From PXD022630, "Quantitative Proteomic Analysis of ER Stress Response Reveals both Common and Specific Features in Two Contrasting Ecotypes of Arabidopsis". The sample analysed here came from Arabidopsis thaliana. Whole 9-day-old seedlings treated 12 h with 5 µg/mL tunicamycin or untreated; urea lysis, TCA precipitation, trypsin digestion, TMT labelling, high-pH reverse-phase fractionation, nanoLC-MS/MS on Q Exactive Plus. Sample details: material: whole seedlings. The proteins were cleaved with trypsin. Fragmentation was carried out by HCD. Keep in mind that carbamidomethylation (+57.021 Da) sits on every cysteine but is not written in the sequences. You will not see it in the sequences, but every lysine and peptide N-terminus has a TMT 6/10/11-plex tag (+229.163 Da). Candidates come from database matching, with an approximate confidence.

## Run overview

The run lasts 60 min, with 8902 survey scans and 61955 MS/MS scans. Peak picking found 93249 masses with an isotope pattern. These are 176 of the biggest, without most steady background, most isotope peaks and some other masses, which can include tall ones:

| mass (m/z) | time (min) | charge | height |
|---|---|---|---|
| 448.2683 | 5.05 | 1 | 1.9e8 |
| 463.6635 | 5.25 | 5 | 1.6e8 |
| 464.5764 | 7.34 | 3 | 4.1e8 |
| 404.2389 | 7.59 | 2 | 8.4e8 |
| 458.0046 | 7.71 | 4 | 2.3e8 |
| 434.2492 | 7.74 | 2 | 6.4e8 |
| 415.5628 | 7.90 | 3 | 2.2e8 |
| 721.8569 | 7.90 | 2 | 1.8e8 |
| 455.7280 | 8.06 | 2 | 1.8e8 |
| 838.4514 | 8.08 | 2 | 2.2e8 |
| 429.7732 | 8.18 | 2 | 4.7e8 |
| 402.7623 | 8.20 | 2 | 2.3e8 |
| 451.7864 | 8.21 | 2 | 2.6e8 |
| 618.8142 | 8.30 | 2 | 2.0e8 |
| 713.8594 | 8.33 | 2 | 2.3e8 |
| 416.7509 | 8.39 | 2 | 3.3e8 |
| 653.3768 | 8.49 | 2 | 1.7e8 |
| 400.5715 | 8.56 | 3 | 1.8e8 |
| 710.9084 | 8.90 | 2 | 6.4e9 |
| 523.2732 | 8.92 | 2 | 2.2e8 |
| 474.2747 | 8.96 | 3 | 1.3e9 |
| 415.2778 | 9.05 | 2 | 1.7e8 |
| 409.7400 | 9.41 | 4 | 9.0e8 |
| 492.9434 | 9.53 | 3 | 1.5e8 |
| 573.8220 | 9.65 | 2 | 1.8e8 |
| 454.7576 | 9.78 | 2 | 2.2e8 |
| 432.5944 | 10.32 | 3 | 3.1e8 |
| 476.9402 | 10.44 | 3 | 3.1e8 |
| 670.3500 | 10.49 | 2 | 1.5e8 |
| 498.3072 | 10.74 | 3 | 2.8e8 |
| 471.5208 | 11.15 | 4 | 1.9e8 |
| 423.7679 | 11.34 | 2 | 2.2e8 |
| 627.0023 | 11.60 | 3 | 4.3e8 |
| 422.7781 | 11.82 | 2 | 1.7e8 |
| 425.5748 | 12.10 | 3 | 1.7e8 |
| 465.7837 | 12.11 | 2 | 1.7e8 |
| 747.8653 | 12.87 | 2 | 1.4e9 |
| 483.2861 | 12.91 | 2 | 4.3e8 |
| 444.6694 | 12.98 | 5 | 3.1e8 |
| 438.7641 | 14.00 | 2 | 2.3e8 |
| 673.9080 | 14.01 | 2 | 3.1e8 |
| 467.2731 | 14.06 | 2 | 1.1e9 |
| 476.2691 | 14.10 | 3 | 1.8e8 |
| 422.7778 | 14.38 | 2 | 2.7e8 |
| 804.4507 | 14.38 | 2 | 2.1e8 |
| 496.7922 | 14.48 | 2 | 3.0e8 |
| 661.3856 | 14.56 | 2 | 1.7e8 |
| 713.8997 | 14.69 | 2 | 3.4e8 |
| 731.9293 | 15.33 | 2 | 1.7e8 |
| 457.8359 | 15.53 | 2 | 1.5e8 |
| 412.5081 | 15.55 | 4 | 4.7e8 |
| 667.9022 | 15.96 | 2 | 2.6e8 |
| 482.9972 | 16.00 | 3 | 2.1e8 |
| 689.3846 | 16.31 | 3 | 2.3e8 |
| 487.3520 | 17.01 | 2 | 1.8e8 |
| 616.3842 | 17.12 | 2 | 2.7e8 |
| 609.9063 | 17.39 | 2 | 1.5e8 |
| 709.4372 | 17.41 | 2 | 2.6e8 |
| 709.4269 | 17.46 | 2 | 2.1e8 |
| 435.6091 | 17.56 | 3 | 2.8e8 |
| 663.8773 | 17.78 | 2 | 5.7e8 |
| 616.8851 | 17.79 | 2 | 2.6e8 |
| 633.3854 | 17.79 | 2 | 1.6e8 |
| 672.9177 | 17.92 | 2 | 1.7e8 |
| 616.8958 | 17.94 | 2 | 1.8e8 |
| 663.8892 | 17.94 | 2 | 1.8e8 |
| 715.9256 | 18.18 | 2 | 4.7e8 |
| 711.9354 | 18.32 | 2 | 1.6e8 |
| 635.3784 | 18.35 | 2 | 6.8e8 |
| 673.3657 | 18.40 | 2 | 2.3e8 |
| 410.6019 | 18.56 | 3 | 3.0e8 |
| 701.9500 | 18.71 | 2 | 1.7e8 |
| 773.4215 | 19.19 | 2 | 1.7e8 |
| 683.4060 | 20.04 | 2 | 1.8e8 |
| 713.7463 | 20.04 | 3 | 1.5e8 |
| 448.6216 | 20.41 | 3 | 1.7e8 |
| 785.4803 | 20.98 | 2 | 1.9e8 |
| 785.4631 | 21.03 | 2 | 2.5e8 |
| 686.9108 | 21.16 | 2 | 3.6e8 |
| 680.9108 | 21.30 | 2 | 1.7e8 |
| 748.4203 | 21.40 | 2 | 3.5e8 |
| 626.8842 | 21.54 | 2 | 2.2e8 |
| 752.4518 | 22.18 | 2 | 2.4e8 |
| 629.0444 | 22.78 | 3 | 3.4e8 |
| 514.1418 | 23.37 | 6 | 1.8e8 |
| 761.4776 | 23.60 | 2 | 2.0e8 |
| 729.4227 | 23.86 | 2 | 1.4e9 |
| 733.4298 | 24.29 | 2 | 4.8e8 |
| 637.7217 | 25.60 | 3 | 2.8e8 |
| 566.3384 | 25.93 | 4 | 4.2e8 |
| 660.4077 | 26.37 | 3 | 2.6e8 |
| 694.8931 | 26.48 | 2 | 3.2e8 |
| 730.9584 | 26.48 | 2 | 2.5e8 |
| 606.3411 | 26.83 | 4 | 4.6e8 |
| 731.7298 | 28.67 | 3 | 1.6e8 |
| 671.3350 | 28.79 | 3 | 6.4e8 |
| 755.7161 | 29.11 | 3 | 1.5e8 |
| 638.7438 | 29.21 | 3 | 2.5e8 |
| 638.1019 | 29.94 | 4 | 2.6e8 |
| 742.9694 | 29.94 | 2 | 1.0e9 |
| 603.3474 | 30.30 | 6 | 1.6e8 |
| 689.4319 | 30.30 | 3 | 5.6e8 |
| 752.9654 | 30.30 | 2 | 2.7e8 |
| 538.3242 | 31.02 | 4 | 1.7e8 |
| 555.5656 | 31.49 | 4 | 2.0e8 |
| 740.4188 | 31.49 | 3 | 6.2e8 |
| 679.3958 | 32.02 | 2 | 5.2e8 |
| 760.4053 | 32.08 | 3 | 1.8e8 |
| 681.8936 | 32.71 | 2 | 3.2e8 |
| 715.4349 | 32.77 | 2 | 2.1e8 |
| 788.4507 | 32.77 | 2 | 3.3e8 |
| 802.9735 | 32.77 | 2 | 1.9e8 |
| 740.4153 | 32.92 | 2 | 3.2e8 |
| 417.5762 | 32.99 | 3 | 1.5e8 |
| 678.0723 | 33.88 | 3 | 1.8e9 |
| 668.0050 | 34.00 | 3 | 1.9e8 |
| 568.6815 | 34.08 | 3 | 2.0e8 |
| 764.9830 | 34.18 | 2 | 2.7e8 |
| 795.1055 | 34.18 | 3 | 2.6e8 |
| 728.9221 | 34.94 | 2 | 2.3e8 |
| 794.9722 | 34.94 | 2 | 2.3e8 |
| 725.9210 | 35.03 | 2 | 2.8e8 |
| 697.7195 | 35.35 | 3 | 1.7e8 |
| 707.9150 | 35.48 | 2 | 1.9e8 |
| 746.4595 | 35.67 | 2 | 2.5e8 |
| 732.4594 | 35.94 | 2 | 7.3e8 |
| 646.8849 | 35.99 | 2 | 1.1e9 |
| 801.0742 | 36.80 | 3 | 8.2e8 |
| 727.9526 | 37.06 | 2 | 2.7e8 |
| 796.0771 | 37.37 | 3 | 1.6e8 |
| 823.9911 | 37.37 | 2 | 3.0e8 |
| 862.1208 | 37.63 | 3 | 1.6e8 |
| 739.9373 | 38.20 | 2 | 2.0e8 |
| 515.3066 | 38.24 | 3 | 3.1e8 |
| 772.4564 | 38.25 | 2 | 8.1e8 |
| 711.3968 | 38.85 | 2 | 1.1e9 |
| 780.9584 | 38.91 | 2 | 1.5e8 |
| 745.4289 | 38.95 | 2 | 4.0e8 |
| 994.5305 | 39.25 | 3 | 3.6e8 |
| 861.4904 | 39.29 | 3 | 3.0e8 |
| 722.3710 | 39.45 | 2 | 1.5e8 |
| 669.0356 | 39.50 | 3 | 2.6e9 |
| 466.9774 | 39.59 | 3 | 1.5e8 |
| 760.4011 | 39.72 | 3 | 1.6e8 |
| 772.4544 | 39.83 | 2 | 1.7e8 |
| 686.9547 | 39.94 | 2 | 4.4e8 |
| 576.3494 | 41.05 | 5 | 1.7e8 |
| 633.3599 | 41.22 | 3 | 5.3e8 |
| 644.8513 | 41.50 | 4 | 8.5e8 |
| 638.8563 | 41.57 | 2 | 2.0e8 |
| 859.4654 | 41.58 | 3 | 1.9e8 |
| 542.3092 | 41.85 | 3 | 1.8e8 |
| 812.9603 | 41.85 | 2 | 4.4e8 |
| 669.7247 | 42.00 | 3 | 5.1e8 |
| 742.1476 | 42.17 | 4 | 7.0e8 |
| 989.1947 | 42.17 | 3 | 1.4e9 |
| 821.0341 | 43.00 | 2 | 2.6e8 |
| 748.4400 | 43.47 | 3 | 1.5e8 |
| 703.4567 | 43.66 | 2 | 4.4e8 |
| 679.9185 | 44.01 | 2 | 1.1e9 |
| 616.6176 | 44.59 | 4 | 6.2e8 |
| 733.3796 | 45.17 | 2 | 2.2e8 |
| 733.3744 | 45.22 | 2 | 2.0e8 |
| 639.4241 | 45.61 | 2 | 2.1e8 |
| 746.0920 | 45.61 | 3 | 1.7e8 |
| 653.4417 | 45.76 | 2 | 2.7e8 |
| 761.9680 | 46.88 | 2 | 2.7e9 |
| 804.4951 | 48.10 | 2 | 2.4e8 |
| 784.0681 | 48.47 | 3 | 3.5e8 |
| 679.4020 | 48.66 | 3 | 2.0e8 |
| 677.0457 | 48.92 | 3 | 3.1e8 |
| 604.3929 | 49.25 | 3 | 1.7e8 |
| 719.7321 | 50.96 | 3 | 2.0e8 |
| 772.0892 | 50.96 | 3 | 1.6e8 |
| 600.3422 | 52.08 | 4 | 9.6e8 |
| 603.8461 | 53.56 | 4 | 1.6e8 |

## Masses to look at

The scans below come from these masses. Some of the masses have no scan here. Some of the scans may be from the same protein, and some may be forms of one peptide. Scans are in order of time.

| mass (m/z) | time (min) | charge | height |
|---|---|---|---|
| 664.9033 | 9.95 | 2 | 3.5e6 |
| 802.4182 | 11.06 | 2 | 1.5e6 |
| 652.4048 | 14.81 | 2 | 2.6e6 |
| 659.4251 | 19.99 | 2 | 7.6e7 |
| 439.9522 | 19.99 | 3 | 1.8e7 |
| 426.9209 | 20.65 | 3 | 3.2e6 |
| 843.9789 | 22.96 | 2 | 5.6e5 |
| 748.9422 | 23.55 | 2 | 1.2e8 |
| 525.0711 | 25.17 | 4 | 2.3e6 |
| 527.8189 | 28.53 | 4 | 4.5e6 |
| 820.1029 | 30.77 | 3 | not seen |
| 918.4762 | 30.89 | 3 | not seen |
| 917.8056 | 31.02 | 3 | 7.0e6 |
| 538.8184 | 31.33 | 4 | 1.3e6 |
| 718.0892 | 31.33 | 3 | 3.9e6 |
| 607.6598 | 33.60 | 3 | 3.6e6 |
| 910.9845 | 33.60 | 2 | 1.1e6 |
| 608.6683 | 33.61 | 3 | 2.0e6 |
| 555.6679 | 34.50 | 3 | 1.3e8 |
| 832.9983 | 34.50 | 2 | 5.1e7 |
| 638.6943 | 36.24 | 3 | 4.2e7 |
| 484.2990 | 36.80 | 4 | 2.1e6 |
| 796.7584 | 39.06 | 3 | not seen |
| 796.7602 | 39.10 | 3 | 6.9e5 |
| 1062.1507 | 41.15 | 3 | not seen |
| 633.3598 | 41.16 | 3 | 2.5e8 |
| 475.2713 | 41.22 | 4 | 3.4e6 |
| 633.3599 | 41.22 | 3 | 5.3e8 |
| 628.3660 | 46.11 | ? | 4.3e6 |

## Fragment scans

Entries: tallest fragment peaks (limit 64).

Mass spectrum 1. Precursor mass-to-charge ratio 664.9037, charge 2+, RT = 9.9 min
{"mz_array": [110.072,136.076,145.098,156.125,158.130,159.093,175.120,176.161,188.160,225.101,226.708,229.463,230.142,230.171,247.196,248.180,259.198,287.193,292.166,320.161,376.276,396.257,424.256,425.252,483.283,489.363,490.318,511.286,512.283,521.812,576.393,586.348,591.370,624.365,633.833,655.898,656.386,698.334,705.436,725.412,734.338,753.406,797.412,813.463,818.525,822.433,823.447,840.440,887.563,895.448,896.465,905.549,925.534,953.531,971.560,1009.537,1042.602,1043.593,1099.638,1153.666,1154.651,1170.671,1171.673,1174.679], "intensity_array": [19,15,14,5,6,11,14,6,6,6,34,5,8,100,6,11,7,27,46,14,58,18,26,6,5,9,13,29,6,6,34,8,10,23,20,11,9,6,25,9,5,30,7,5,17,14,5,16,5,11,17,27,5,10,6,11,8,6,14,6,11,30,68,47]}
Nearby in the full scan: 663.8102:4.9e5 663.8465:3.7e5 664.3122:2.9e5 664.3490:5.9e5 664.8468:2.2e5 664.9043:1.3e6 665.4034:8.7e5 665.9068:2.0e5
Fragment matches:
mz,ion
230.171,intact tag
376.276,y(1)
576.393,y(3)
753.406,b(5)
511.286,b(3)
287.193,b(1)
905.549,y(6)
424.256,b(2)
705.436,y(4)
624.365,b(4)
110.072,imm(H)
396.257,a(2)
818.525,y(5)
840.440,b(6)
822.433,b(6)-H2O
655.898,prec-H2O^2
953.531,b(7)
725.412,a(5)
656.386,prec-NH3^2
489.363,y(2)
1042.602,y(7)
259.198,a(1)
1043.593,y(7) isotope
512.283,b(3) isotope
425.252,b(2) isotope
521.812,y(7)^2
225.101,internal-HS
823.447,b(6)-H2O isotope
887.563,y(6)-H2O
483.283,a(3)
925.534,a(7)
Candidate: GHSLESIK (prob. 0.99)

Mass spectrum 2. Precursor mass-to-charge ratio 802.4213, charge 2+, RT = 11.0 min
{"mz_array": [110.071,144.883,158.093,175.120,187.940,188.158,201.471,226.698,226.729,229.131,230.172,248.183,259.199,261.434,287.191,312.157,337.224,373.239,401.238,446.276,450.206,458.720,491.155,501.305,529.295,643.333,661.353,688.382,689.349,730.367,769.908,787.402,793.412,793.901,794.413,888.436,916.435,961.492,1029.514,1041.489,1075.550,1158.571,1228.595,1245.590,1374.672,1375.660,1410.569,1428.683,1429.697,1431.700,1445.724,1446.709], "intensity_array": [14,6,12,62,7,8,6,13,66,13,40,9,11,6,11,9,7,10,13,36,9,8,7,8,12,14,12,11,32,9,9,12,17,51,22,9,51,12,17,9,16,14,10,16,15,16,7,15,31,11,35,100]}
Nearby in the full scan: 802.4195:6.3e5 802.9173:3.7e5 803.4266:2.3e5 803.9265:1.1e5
Fragment matches:
mz,ion
175.120,y(1)
916.435,b(7)
793.901,prec-NH3^2
230.172,intact tag
446.276,y(4)
1429.697,b(12)
794.413,prec-NH3^2 isotope
1029.514,b(8)
793.412,prec-H2O^2
1075.550,y(10)
1245.590,b(10)
1158.571,b(9)
643.333,b(4)
229.131,y(2)-NH3
401.238,b(2)
961.492,y(9)
158.093,y(1)-NH3
529.295,b(3)
787.402,b(6)
287.191,b(1)
259.199,a(1)
688.382,y(6)
373.239,a(2)
1228.595,b(10)-NH3
888.436,a(7)
730.367,b(5)
501.305,a(3)
Candidate: GNQNSGEIESLAR (prob. 0.99)

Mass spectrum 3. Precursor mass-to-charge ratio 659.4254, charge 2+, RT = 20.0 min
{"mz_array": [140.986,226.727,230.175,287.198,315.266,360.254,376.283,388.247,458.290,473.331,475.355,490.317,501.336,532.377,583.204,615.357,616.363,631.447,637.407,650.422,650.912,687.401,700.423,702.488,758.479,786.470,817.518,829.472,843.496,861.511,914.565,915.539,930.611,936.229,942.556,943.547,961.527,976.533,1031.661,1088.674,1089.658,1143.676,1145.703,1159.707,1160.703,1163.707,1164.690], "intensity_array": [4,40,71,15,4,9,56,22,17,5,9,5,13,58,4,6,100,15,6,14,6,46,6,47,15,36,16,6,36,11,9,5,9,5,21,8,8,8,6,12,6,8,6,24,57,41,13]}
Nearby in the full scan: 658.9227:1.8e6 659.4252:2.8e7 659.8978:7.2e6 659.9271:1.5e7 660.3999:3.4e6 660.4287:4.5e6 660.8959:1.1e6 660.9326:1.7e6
Fragment matches:
mz,ion
616.363,b(4)
230.175,intact tag
532.377,y(3)
376.283,y(1)
702.488,y(5)
687.401,b(5)
843.496,b(7)
786.470,b(6)
388.247,b(2)
942.556,b(8)
817.518,y(6)
287.198,b(1)
758.479,a(6)
631.447,y(4)
650.422,prec-H2O^2
501.336,b(3)
475.355,y(2)
930.611,y(7)
360.254,a(2)
914.565,a(8)
943.547,b(8) isotope
1031.661,y(8)
650.912,prec-NH3^2
473.331,a(3)
Candidate: GTLDAVGVK (prob. 0.99)

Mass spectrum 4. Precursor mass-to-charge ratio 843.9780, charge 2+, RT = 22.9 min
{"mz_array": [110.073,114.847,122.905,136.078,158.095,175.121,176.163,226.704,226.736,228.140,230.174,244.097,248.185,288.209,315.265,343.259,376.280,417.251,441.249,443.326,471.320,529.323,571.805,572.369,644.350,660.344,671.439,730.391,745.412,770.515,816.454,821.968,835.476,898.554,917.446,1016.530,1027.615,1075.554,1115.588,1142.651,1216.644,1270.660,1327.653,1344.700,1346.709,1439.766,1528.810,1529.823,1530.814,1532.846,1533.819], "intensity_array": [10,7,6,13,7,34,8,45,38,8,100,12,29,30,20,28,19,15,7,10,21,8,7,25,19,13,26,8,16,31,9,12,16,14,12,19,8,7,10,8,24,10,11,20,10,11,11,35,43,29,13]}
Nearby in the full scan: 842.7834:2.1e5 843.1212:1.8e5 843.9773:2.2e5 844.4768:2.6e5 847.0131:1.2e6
Fragment matches:
mz,ion
230.174,intact tag
175.121,y(1)
770.515,b(5)
288.209,y(2)
343.259,b(1)
671.439,b(4)
572.369,b(3)
1216.644,y(10)
471.320,b(2)
315.265,a(1)
1344.700,y(11)
1016.530,y(8)
835.476,prec-NH3^2
417.251,y(3)
898.554,b(6)
660.344,y(5)
244.097,internal-EN
917.446,y(7)
1327.653,y(11)-NH3
1115.588,y(9)
443.326,a(2)
228.140,internal-VQ
1027.615,b(7)
158.095,y(1)-NH3
Candidate: LQTVVQENEELR (prob. 0.99)

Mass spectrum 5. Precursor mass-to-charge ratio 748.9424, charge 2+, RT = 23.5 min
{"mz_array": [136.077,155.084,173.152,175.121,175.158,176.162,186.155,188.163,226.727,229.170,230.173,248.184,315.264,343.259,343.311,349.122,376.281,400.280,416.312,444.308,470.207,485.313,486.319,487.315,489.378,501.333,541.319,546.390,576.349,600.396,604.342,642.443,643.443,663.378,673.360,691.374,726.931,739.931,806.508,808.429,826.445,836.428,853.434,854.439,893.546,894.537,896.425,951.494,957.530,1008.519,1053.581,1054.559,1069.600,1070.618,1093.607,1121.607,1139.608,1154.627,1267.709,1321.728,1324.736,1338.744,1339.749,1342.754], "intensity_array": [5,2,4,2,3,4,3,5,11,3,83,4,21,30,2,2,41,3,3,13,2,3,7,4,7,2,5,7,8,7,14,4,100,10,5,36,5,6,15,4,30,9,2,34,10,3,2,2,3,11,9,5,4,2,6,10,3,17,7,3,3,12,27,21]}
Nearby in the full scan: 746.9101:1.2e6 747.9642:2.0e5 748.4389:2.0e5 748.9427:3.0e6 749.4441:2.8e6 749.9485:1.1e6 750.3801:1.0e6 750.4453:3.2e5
Fragment matches:
mz,ion
643.443,y(4)
230.173,intact tag
376.281,y(1)
691.374,b(4)
854.439,b(5)
826.445,a(5)
343.259,b(1)
315.264,a(1)
1154.627,y(8)
806.508,y(5)
604.342,b(3)
444.308,b(2)
1008.519,b(7)
663.378,a(4)
893.546,y(6)
1121.607,b(8)
836.428,b(5)-H2O
1053.581,y(7)
576.349,a(3)
546.390,y(3)
1093.607,a(8)
739.931,prec-H2O^2
136.077,imm(Y)
673.360,b(4)-H2O
894.537,y(6) isotope
416.312,a(2)
155.084,internal-PG
951.494,b(6)
349.122,internal-TCS
Candidate: LTCSYPGIK (prob. 0.99)

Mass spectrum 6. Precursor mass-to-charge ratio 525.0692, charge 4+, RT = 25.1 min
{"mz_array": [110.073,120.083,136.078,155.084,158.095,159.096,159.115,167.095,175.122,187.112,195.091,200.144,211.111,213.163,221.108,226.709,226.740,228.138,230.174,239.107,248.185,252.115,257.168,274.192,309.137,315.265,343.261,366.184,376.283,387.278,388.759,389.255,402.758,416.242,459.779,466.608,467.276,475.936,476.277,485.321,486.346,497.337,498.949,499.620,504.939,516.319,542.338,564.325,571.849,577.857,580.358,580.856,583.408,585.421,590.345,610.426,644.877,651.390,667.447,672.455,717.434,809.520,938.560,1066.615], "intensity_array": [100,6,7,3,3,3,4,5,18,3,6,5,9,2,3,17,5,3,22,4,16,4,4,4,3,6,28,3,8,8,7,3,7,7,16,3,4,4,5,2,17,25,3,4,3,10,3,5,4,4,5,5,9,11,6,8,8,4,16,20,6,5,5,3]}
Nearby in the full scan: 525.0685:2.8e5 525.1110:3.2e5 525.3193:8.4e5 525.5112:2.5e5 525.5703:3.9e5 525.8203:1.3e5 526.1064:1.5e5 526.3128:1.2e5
Fragment matches:
mz,ion
110.073,imm(H)
343.261,b(1)
497.337,b(3)
230.174,intact tag
672.455,y(6)
175.122,y(1)
486.346,y(4)
667.447,b(5)
459.779,b(7)^2
585.421,y(5)
516.319,b(8)^2
387.278,y(3)
644.877,b(10)^2
610.426,b(4)
402.758,b(6)^2
315.265,a(1)
195.091,internal-GH
590.345,y(10)^2
809.520,y(7)
200.144,internal-NL-CO
167.095,internal-GH-CO
938.560,y(8)
580.856,b(9)^2 isotope
580.358,b(9)^2
476.277,b(11)^3 isotope
257.168,y(2)-NH3
252.115,internal-HN
475.936,b(11)^3
159.115,internal-SV-CO
274.192,y(2)
571.849,b(9)-NH3^2
158.095,y(1)-NH3
187.112,internal-SV
1066.615,y(9)
228.138,internal-NL
155.084,internal-PG
309.137,internal-GHN
504.939,b(12)^3
213.163,internal-VL
Candidate: IPGIGHNLQEHSVVLVR (prob. 0.99)

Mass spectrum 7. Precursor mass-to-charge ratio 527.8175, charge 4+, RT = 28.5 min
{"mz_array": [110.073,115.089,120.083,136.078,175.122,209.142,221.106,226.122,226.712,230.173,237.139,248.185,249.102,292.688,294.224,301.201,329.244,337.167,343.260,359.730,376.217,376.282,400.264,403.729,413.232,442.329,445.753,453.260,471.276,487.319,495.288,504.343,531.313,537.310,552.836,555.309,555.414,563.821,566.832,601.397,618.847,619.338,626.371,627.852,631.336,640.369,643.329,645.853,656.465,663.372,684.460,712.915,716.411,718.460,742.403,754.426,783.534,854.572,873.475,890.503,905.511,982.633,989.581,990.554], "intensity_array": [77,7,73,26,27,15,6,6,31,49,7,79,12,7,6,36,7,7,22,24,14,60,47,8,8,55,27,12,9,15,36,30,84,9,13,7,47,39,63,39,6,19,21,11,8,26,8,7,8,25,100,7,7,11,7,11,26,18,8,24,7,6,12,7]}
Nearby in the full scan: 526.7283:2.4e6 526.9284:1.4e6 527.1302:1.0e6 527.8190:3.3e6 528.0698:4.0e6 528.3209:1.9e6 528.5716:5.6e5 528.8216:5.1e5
Fragment matches:
mz,ion
531.313,b(5)^2
120.083,imm(F)
566.832,b(6)^2
376.282,y(1)
230.173,intact tag
400.264,b(3)^2
601.397,y(3)
301.201,y(3)^2
504.343,y(2)
640.369,b(7)^2
487.319,y(2)-NH3
754.426,b(9)^2
292.688,y(3)-NH3^2
226.122,internal-PQ
294.224,b(1)^2
Candidate: KPDFDAFIDPQK (prob. 0.99)

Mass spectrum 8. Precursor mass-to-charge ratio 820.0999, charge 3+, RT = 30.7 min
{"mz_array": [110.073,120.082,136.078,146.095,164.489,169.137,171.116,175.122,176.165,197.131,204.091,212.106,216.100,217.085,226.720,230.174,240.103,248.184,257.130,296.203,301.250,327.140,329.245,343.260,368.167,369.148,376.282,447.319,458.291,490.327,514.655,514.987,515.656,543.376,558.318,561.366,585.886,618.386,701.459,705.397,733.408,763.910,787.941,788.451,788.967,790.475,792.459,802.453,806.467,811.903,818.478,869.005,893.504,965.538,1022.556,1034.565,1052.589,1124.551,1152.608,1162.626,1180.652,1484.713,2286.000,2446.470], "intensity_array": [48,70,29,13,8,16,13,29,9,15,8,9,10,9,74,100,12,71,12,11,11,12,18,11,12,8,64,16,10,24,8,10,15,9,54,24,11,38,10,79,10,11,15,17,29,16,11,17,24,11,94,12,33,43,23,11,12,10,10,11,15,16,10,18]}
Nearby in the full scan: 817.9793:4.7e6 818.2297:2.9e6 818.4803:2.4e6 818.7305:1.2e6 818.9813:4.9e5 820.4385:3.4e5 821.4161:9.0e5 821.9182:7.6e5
Fragment matches:
mz,ion
230.174,intact tag
818.478,b(5)
705.397,b(4)
120.082,imm(F)
376.282,y(1)
558.318,b(3)
965.538,b(6)
618.386,y(4)
893.504,y(7)
806.467,y(6)
490.327,y(2)
561.366,y(3)
1022.556,y(8)
329.245,b(1)
788.451,y(6)-H2O
790.475,a(5)
1180.652,b(8)
257.130,internal-QQ
1052.589,b(7)
301.250,a(1)
1162.626,b(8)-H2O
811.903,y(13)-H2O^2
1034.565,b(7)-H2O
216.100,internal-SQ
217.085,internal-ES
Candidate: VNDFLFSQQQESTSGANK (prob. 0.99)

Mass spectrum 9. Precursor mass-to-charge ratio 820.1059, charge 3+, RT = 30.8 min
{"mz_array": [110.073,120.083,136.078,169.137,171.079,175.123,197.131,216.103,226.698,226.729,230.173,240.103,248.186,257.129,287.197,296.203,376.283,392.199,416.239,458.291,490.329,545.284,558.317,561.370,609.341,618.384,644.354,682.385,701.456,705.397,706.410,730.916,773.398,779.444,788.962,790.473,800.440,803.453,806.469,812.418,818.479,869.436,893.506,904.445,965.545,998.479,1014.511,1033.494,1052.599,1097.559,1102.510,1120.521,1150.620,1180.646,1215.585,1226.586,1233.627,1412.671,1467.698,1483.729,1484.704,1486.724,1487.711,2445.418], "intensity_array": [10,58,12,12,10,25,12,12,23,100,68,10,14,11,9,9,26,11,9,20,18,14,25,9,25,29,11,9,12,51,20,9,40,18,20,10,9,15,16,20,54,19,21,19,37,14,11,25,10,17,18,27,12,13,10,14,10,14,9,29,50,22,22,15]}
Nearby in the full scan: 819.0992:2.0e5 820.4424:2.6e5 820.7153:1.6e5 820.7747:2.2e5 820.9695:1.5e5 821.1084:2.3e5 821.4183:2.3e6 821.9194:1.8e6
The same precursor as scan 8 and at about the same time. Recurring here: that scan's b(7), b(8), y(1), y(2), y(3), y(4), y(6) and y(7).
Fragment matches:
mz,ion
230.173,intact tag
120.083,imm(F)
818.479,b(5)
705.397,b(4)
965.545,b(6)
618.384,y(4)
376.283,y(1)
558.317,b(3)
893.506,y(7)
706.410,b(4) isotope
812.418,y(13)-NH3^2
490.329,y(2)
806.469,y(6)
1180.646,b(8)
1150.620,y(9)
216.103,internal-SGA
790.473,a(5)
1052.599,b(7)
561.370,y(3)
Candidate: VNDFLFSQQQESTSGANK (prob. 0.99)

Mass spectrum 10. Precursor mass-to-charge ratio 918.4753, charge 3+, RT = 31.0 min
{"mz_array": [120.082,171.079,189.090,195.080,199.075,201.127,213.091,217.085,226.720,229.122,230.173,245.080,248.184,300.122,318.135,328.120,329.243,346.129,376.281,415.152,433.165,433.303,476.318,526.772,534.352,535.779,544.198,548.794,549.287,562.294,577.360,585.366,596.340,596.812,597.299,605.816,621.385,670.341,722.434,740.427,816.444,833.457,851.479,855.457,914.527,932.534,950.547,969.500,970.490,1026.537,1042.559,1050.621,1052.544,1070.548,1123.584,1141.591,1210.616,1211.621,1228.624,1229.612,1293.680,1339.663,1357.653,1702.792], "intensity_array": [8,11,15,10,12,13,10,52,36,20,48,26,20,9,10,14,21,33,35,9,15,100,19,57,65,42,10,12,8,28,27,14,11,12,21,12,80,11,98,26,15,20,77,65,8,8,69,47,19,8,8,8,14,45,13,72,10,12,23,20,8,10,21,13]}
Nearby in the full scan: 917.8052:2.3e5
Fragment matches:
mz,ion
433.303,y(2)
722.434,y(5)
621.385,y(4)
851.479,y(6)
1141.591,b(8)
950.547,y(7)
534.352,y(3)
855.457,b(5)
217.085,internal-SE
230.173,intact tag
969.500,b(6)
1070.548,b(7)
376.281,y(1)
346.129,internal-ETD
577.360,b(3)
245.080,internal-DE
740.427,b(4)
1228.624,b(9)
329.243,b(1)
1357.653,b(10)
1229.612,b(9) isotope
229.122,internal-EV
970.490,b(6) isotope
476.318,b(2)
189.090,internal-TS
433.165,internal-SETD
1052.544,b(7)-H2O
328.120,internal-ETD-H2O
1123.584,b(8)-H2O
201.127,internal-EV-CO
1702.792,b(13)
199.075,internal-SE-H2O
1211.621,b(9)-H2O isotope
171.079,internal-TS-H2O
1339.663,b(10)-H2O
318.135,internal-SET
1210.616,b(9)-H2O
300.122,internal-SET-H2O
932.534,y(7)-H2O
1042.559,a(7)
1293.680,y(10)
120.082,imm(F)
Candidate: VFTYDNTASETDEVVETSTGK via the M+2 peak (prob. 0.99)

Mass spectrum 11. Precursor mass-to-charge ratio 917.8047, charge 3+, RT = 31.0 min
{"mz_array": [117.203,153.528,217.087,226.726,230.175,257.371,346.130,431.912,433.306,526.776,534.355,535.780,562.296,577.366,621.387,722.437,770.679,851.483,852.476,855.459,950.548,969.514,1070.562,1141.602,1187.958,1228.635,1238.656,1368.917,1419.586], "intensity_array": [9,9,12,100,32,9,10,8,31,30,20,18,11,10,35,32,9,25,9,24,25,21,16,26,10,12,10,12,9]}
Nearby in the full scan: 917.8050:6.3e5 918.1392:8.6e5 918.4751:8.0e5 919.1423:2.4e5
Fragment matches:
mz,ion
621.387,y(4)
230.175,intact tag
722.437,y(5)
433.306,y(2)
1141.602,b(8)
851.483,y(6)
950.548,y(7)
855.459,b(5)
969.514,b(6)
534.355,y(3)
1070.562,b(7)
217.087,internal-SE
1228.635,b(9)
577.366,b(3)
346.130,internal-ETD
852.476,y(6) isotope
Candidate: VFTYDNTASETDEVVETSTGK (prob. 0.99)

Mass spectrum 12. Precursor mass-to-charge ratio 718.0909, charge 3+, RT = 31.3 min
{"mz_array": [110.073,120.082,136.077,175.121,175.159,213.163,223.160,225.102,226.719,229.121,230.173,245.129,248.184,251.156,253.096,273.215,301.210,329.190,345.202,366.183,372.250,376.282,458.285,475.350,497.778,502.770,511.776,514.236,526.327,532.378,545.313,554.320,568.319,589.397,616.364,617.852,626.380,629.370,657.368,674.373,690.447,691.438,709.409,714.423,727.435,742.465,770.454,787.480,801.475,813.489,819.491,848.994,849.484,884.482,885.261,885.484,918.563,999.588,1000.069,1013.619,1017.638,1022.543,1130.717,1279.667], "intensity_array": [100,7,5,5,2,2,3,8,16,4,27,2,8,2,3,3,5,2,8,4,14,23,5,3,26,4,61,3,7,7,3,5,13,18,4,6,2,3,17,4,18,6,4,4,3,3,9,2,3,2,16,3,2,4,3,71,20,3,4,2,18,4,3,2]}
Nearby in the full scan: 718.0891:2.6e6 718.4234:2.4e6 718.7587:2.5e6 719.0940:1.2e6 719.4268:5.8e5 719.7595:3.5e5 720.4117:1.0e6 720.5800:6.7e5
Fragment matches:
mz,ion
110.073,imm(H)
885.484,b(7)
511.776,b(8)^2
230.173,intact tag
376.282,y(1)
918.563,y(7)
690.447,y(5)
589.397,y(4)
1017.638,y(8)
657.368,b(5)
819.491,y(6)
372.250,b(2)
568.319,b(9)^2
770.454,b(6)
225.102,internal-DH-CO
526.327,b(4)
532.378,y(3)
617.852,b(10)^2
301.210,b(1)
502.770,b(8)-H2O^2
1022.543,b(8)
229.121,internal-LD
366.183,internal-LDH
475.350,y(2)
1130.717,y(9)
253.096,internal-DH
629.370,a(5)
514.236,internal-PGMLD
742.465,a(6)
223.160,internal-HI-CO
273.215,a(1)
801.475,y(6)-H2O
213.163,internal-IV
251.156,internal-HI
Candidate: AAPGMLDHIVVETGGVK (prob. 0.99)

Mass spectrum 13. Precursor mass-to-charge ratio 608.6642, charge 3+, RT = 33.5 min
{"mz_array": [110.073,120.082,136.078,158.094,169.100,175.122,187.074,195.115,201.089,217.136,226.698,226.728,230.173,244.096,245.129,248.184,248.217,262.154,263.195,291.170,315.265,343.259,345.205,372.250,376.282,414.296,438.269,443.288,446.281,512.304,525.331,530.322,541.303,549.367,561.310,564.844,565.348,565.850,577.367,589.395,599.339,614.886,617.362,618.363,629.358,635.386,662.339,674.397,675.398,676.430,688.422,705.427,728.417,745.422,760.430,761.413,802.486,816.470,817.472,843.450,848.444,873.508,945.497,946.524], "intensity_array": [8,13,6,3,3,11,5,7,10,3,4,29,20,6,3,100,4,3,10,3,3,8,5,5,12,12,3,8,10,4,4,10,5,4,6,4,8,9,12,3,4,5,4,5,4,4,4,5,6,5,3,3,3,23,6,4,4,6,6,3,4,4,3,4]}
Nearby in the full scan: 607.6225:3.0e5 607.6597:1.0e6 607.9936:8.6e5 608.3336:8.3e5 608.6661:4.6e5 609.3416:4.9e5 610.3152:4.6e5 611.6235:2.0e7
Fragment matches:
mz,ion
745.422,b(6)
230.173,intact tag
175.122,y(1)
446.281,y(4)
530.322,b(4)
443.288,b(3)
561.310,y(5)
817.472,y(8) isotope
816.470,y(8)
675.398,y(6) isotope
618.363,b(5) isotope
372.250,b(2)
674.397,y(6)
617.362,b(5)
512.304,b(4)-H2O
599.339,b(5)-H2O
262.154,y(2)
245.129,y(2)-NH3
728.417,y(7)-NH3
158.094,y(1)-NH3
Candidate: AAASSQMEAAIDALSR via the M+3 peak (prob. 0.99)

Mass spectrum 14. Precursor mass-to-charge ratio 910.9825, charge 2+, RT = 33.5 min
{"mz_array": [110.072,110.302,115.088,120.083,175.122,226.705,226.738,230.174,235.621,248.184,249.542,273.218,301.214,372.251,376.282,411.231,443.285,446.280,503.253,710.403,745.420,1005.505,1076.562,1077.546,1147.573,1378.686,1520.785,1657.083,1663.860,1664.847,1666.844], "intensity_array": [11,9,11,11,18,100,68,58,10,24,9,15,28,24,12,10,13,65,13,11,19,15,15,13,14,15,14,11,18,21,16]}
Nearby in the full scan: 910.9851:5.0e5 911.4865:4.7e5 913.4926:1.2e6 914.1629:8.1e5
Fragment matches:
mz,ion
446.280,y(4)
230.174,intact tag
301.214,b(1)
372.251,b(2)
745.420,b(6)
175.122,y(1)
273.218,a(1)
1378.686,y(13)
1076.562,b(9)
1005.505,b(8)
1147.573,b(10)
1520.785,y(15)
443.285,b(3)
Candidate: AAASSQMEAAIDALSR (prob. 0.99)

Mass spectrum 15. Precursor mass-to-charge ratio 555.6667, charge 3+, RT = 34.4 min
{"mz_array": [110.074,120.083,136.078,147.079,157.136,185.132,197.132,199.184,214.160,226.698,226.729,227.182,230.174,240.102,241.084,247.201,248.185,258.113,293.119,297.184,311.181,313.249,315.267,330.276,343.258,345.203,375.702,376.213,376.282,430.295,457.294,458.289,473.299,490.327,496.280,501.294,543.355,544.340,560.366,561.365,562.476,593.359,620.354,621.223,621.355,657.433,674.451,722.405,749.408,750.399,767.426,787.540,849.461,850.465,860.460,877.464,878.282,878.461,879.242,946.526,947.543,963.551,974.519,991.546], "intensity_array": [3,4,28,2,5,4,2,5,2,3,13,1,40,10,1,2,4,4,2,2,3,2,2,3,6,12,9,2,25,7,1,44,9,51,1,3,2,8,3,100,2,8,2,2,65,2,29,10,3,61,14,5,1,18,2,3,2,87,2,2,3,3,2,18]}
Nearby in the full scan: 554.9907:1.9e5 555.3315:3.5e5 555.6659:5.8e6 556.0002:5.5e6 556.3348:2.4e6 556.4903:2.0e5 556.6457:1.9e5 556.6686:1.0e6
Fragment matches:
mz,ion
561.365,y(3)
878.461,b(5)
621.355,b(3)
750.399,b(4)
490.327,y(2)
458.289,b(2)
230.174,intact tag
674.451,y(4)
136.078,imm(Y)
376.282,y(1)
850.465,a(5)
991.546,b(6)
345.203,b(1)
722.405,a(4)
240.102,internal-EQ-H2O
473.299,y(2)-NH3
593.359,a(3)
544.340,y(3)-NH3
430.295,a(2)
199.184,internal-LI-CO
157.136,internal-IA-CO
787.540,y(5)
185.132,internal-IA
258.113,internal-EQ
963.551,a(6)
543.355,y(3)-H2O
293.119,internal-YE
974.519,b(6)-NH3
227.182,internal-LI
Candidate: DLYEQLIANK (prob. 0.99)

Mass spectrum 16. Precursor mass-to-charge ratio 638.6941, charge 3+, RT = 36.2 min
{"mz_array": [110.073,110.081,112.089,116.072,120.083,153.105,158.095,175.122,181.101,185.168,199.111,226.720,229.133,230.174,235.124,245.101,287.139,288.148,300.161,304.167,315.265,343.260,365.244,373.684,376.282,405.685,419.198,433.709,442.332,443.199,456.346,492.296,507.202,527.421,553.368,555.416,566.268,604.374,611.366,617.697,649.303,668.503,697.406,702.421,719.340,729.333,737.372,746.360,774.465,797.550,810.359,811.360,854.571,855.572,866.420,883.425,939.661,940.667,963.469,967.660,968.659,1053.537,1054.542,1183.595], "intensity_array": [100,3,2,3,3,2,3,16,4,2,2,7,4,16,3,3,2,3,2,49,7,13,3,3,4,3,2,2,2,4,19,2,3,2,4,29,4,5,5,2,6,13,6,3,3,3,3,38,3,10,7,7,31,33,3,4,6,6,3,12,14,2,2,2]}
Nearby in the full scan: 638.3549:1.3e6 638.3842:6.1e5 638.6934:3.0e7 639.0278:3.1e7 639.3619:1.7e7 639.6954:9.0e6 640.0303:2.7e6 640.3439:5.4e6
Fragment matches:
mz,ion
110.073,imm(H)
304.167,y(2)
746.360,y(6)-CH4SO
855.572,b(6) isotope
854.571,b(6)
555.416,b(3)
456.346,b(2)
175.122,y(1)
230.174,intact tag
968.659,b(7) isotope
343.260,b(1)
668.503,b(4)
967.660,b(7)
797.550,b(5)
315.265,a(1)
811.360,y(6) isotope
810.359,y(6)
649.303,y(5)-CH4SO
940.667,a(7) isotope
939.661,a(7)
566.268,y(4)
883.425,y(7)-CH4SO
158.095,y(1)-NH3
120.083,imm(F)
235.124,internal-HP
245.101,internal-PM(+15.99)
405.685,y(6)^2
507.202,internal-PM(+15.99)FD
373.684,y(6)-CH4SO^2
112.089,imm(R-NH3)
1054.542,y(9)-CH4SO isotope
527.421,a(3)
419.198,y(3)
1053.537,y(9)-CH4SO
300.161,internal-IEG
287.139,y(2)-NH3
Candidate: ILVIEGLHPM(+15.99)FDER (prob. 0.99)

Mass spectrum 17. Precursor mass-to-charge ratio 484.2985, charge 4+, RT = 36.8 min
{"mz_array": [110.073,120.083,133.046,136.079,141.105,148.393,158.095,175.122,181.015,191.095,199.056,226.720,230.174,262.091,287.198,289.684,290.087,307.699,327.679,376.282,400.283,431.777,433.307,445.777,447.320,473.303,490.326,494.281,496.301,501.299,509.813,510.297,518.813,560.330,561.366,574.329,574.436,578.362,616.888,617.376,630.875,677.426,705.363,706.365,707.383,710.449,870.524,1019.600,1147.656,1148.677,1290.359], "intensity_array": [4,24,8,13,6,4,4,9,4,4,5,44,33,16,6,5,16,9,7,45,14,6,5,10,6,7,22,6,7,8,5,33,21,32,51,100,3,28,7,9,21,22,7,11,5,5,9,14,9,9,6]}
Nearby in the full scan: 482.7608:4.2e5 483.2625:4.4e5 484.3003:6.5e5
Against scan 15, the neutral mass is about 269.19 Da heavier. Recurring here: that scan's y(1), y(2) and y(3). Moved by the same mass: that scan's b(4) to 1019.600 (b(6) here), b(5) to 1147.656 (b(7) here).
Fragment matches:
mz,ion
574.329,b(7)^2
561.366,y(3)
376.282,y(1)
510.297,b(6)^2
230.174,intact tag
490.326,y(2)
630.875,b(8)^2
1019.600,b(6)
136.079,imm(Y)
445.777,b(5)^2
1147.656,b(7)
307.699,b(3)^2
1148.677,b(7) isotope
501.299,b(6)-H2O^2
473.303,y(2)-NH3
710.449,b(4)-NH3
Candidate: IRDLYEQLIANK (prob. 0.99)

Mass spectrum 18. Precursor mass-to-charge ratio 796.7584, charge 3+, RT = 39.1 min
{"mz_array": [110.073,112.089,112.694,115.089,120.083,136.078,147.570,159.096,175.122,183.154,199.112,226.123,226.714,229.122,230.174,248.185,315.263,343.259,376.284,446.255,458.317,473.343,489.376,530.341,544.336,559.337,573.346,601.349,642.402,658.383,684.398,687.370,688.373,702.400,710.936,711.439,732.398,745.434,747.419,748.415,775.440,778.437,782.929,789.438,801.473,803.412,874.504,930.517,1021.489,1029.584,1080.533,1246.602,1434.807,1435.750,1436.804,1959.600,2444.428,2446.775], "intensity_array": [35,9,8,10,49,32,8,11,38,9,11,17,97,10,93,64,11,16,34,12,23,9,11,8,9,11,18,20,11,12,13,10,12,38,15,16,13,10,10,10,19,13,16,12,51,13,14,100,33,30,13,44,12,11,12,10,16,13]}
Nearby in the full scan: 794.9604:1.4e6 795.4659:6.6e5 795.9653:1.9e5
Fragment matches:
mz,ion
930.517,b(6)
230.174,intact tag
801.473,b(5)
1246.602,y(11)
175.122,y(1)
702.400,b(4)
1021.489,y(9)
1029.584,b(7)
458.317,y(4)
601.349,b(3)
573.346,y(5)
343.259,b(1)
684.398,b(4)-H2O
803.412,y(7)
1436.804,b(11)-H2O
688.373,y(6)
315.263,a(1)
112.089,imm(R-NH3)
Candidate: IEETVEVLPQSMDDDLVAR (prob. 0.99)

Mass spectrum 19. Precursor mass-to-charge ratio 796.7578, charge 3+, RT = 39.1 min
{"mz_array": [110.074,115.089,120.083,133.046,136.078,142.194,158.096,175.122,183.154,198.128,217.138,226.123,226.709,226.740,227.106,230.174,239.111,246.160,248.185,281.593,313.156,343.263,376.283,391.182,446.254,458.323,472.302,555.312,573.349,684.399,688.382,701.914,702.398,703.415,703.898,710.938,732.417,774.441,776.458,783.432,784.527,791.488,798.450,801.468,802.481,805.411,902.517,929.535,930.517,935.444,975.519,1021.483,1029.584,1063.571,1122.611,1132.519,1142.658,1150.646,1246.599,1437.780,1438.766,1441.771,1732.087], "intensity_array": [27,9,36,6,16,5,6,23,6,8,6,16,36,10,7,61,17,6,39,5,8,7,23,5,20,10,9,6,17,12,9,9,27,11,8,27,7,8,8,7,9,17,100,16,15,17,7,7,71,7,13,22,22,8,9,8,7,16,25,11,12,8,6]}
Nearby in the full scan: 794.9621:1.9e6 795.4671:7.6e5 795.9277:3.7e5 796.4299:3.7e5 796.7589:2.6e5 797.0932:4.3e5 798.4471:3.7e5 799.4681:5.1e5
Same precursor as scan 18 and at about the same time. Recurring here: scan 18's b(6), b(7), y(1), y(4), y(5), y(6), y(9) and y(11).
Fragment matches:
mz,ion
930.517,b(6)
230.174,intact tag
702.398,b(4)
1246.599,y(11)
175.122,y(1)
1021.483,y(9)
1029.584,b(7)
573.349,y(5)
801.468,b(5)
802.481,b(5) isotope
684.399,b(4)-H2O
1438.766,b(11)-NH3 isotope
1437.780,b(11)-NH3
458.323,y(4)
472.302,b(2)
688.382,y(6)
313.156,internal-PQS
1132.519,y(10)-NH3
343.263,b(1)
902.517,a(6)
1142.658,b(8)
246.160,y(2)
158.096,y(1)-NH3
Candidate: IEETVEVLPQSMDDDLVAR (prob. 0.99)

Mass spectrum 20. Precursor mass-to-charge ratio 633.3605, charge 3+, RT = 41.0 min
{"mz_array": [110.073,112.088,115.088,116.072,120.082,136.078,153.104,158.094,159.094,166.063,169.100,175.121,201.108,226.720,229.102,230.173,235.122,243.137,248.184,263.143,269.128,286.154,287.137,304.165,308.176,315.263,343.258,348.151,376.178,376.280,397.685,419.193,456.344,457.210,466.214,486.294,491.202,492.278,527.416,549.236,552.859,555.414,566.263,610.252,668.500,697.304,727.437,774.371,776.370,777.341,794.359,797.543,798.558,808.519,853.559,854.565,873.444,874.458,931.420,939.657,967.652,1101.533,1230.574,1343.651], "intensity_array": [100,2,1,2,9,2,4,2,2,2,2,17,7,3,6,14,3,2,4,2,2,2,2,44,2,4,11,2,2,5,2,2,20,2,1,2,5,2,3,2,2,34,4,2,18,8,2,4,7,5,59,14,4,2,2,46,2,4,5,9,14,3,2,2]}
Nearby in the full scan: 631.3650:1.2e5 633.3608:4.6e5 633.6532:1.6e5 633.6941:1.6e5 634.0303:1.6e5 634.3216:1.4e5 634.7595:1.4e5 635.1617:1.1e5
Against scan 16, this peptide measures about 16.00 Da lighter. The peaks in common include scan 16's b(4), b(5), b(6), b(7), y(1), y(2), y(3) and y(4). Moved by the same mass, divided by the ion's charge: that scan's y(6) to 794.359, y(6)^2 to 397.685.
Fragment matches:
mz,ion
110.073,imm(H)
794.359,y(6)
854.565,b(6)
304.165,y(2)
555.414,b(3)
456.344,b(2)
668.500,b(4)
175.121,y(1)
230.173,intact tag
967.652,b(7)
797.543,b(5)
343.258,b(1)
120.082,imm(F)
939.657,a(7)
697.304,y(5)
201.108,internal-PM-CO
229.102,internal-PM
491.202,internal-PMFD
931.420,y(7)
566.263,y(4)
315.263,a(1)
798.558,b(5) isotope
235.122,internal-HP
1101.533,y(9)
527.416,a(3)
287.137,y(2)-NH3
457.210,y(7)-H2O^2
158.094,y(1)-NH3
243.137,internal-IE
397.685,y(6)^2
112.088,imm(R-NH3)
552.859,b(8)^2
1230.574,y(10)
376.178,internal-PMF
286.154,y(2)-H2O
308.176,internal-GLH
419.193,y(3)
1343.651,y(11)
549.236,y(4)-NH3
466.214,y(7)^2
Candidate: ILVIEGLHPMFDER (prob. 0.99)

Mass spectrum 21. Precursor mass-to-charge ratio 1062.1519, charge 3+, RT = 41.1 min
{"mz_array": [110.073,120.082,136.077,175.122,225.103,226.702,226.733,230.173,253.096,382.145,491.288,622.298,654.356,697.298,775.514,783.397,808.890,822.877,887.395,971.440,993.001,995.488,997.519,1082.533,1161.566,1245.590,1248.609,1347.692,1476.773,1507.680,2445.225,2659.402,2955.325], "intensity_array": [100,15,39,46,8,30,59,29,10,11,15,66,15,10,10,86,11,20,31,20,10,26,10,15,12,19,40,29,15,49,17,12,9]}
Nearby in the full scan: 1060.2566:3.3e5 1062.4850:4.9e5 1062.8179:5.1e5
Fragment matches:
mz,ion
110.073,imm(H)
783.397,b(4)
622.298,y(5)
1507.680,b(10)
175.122,y(1)
1248.609,y(11)-CH4SO
136.077,imm(Y)
887.395,b(12)^2
230.173,intact tag
1347.692,y(12)-CH4SO
995.488,b(6)
822.877,b(11)^2
971.440,b(14)-H2O^2
1245.590,b(8)
120.082,imm(F)
654.356,b(3)
491.288,b(2)
1082.533,b(7)
1161.566,y(10)-CH4SO
382.145,internal-DHE
253.096,internal-DH
225.103,internal-DH-CO
Candidate: FNYEPDSYFDHEVSVLEM(+15.99)DGQFDR (prob. 0.90)

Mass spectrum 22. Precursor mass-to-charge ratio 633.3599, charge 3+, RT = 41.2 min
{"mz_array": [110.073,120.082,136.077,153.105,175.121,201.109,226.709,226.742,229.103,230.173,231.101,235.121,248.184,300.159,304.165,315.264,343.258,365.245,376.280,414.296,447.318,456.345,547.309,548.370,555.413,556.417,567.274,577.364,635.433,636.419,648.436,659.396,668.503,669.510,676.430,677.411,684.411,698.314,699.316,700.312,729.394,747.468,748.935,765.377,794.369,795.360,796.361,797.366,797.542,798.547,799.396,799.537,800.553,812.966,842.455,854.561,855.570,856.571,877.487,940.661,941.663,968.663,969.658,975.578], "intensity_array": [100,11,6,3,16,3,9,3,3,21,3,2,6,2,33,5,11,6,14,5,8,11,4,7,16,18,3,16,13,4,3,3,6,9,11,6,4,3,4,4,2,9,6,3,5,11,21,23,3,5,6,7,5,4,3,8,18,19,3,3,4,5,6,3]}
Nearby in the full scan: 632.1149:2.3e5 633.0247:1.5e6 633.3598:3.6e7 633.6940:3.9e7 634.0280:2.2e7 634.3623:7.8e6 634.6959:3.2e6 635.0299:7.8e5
The same precursor as scan 20 and at about the same time. The peaks in common include that scan's b(1), b(2), b(3), b(4), b(5), b(6), y(1) and y(2).
Fragment matches:
mz,ion
110.073,imm(H)
304.165,y(2)
230.173,intact tag
555.413,b(3)
175.121,y(1)
456.345,b(2)
120.082,imm(F)
343.258,b(1)
854.561,b(6)
668.503,b(4)
315.264,a(1)
797.542,b(5)
300.159,internal-IEG
Candidate: ILVIEGLHPMFDER (prob. 0.99)

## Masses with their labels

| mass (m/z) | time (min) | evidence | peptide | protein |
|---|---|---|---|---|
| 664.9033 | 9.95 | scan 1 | GHSLESIK | At1g32060 |
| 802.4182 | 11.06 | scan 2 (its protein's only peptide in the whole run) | GNQNSGEIESLAR | CYS3 (rests on one peptide) |
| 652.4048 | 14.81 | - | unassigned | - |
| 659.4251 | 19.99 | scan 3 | GTLDAVGVK | rps12-A |
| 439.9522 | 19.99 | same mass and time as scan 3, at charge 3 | GTLDAVGVK | rps12-A |
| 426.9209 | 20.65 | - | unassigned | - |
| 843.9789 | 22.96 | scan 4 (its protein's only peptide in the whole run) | LQTVVQENEELR | At1g65010 (or a close relative) (rests on one peptide) |
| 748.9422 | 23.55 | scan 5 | LTCSYPGIK | At1g32060 |
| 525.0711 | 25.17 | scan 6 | IPGIGHNLQEHSVVLVR | rps12-A |
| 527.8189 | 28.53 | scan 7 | KPDFDAFIDPQK | At1g32060 |
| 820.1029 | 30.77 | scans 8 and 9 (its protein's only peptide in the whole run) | VNDFLFSQQQESTSGANK | cAMP-regulated phosphoprotein 19-related protein (F4JLP3) (rests on one peptide) |
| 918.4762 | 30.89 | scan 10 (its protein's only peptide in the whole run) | VFTYDNTASETDEVVETSTGK via the M+2 peak | ZFN1 (rests on one peptide) |
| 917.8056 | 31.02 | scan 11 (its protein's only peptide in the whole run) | VFTYDNTASETDEVVETSTGK | ZFN1 (rests on one peptide) |
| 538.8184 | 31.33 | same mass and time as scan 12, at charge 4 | AAPGMLDHIVVETGGVK | Ribosome-recycling factor, chloroplastic (Q6NQM0) |
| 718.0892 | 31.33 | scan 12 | AAPGMLDHIVVETGGVK | Ribosome-recycling factor, chloroplastic (Q6NQM0) |
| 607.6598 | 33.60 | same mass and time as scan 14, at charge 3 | AAASSQMEAAIDALSR | Ribosome-recycling factor, chloroplastic (Q6NQM0) |
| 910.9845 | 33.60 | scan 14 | AAASSQMEAAIDALSR | Ribosome-recycling factor, chloroplastic (Q6NQM0) |
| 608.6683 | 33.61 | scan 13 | AAASSQMEAAIDALSR via the M+3 peak | Ribosome-recycling factor, chloroplastic (Q6NQM0) |
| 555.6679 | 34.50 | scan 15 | DLYEQLIANK | At1g32060 |
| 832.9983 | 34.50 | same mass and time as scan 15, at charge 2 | DLYEQLIANK | At1g32060 |
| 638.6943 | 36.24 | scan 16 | ILVIEGLHPM(+15.99)FDER | At1g32060 |
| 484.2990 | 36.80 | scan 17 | IRDLYEQLIANK | At1g32060 |
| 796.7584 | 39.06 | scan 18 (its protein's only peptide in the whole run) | IEETVEVLPQSMDDDLVAR | arogenate dehydratase (A0A7G2ECX8) (rests on one peptide) |
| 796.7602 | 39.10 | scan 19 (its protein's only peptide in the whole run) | IEETVEVLPQSMDDDLVAR | arogenate dehydratase (A0A7G2ECX8) (rests on one peptide) |
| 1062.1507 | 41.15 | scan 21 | FNYEPDSYFDHEVSVLEM(+15.99)DGQFDR | At1g32060 |
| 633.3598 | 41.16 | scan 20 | ILVIEGLHPMFDER | At1g32060 |
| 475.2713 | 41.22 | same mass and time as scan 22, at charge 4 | ILVIEGLHPMFDER | At1g32060 |
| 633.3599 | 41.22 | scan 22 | ILVIEGLHPMFDER | At1g32060 |
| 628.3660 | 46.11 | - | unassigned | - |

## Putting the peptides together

- Scans 1, 5, 7, 15, 16, 17, 20, 21 and 22: 7 peptides of Phosphoribulokinase, chloroplastic (At1g32060, P25697). These scans cover residues 166-179, 210-217, 224-235, 293-325 and 375-386 of its 395 residues.
- Scans 3 and 6: 2 peptides of Small ribosomal subunit protein uS12cz/uS12cy (rps12-A, P62126). These scans cover residues 67-83 and 100-108 of its 123 residues.
- Scans 12, 13 and 14: 2 peptides of Ribosome-recycling factor, chloroplastic (At3g01800, Q6NQM0). These scans cover residues 91-106 and 116-132 of its 267 residues.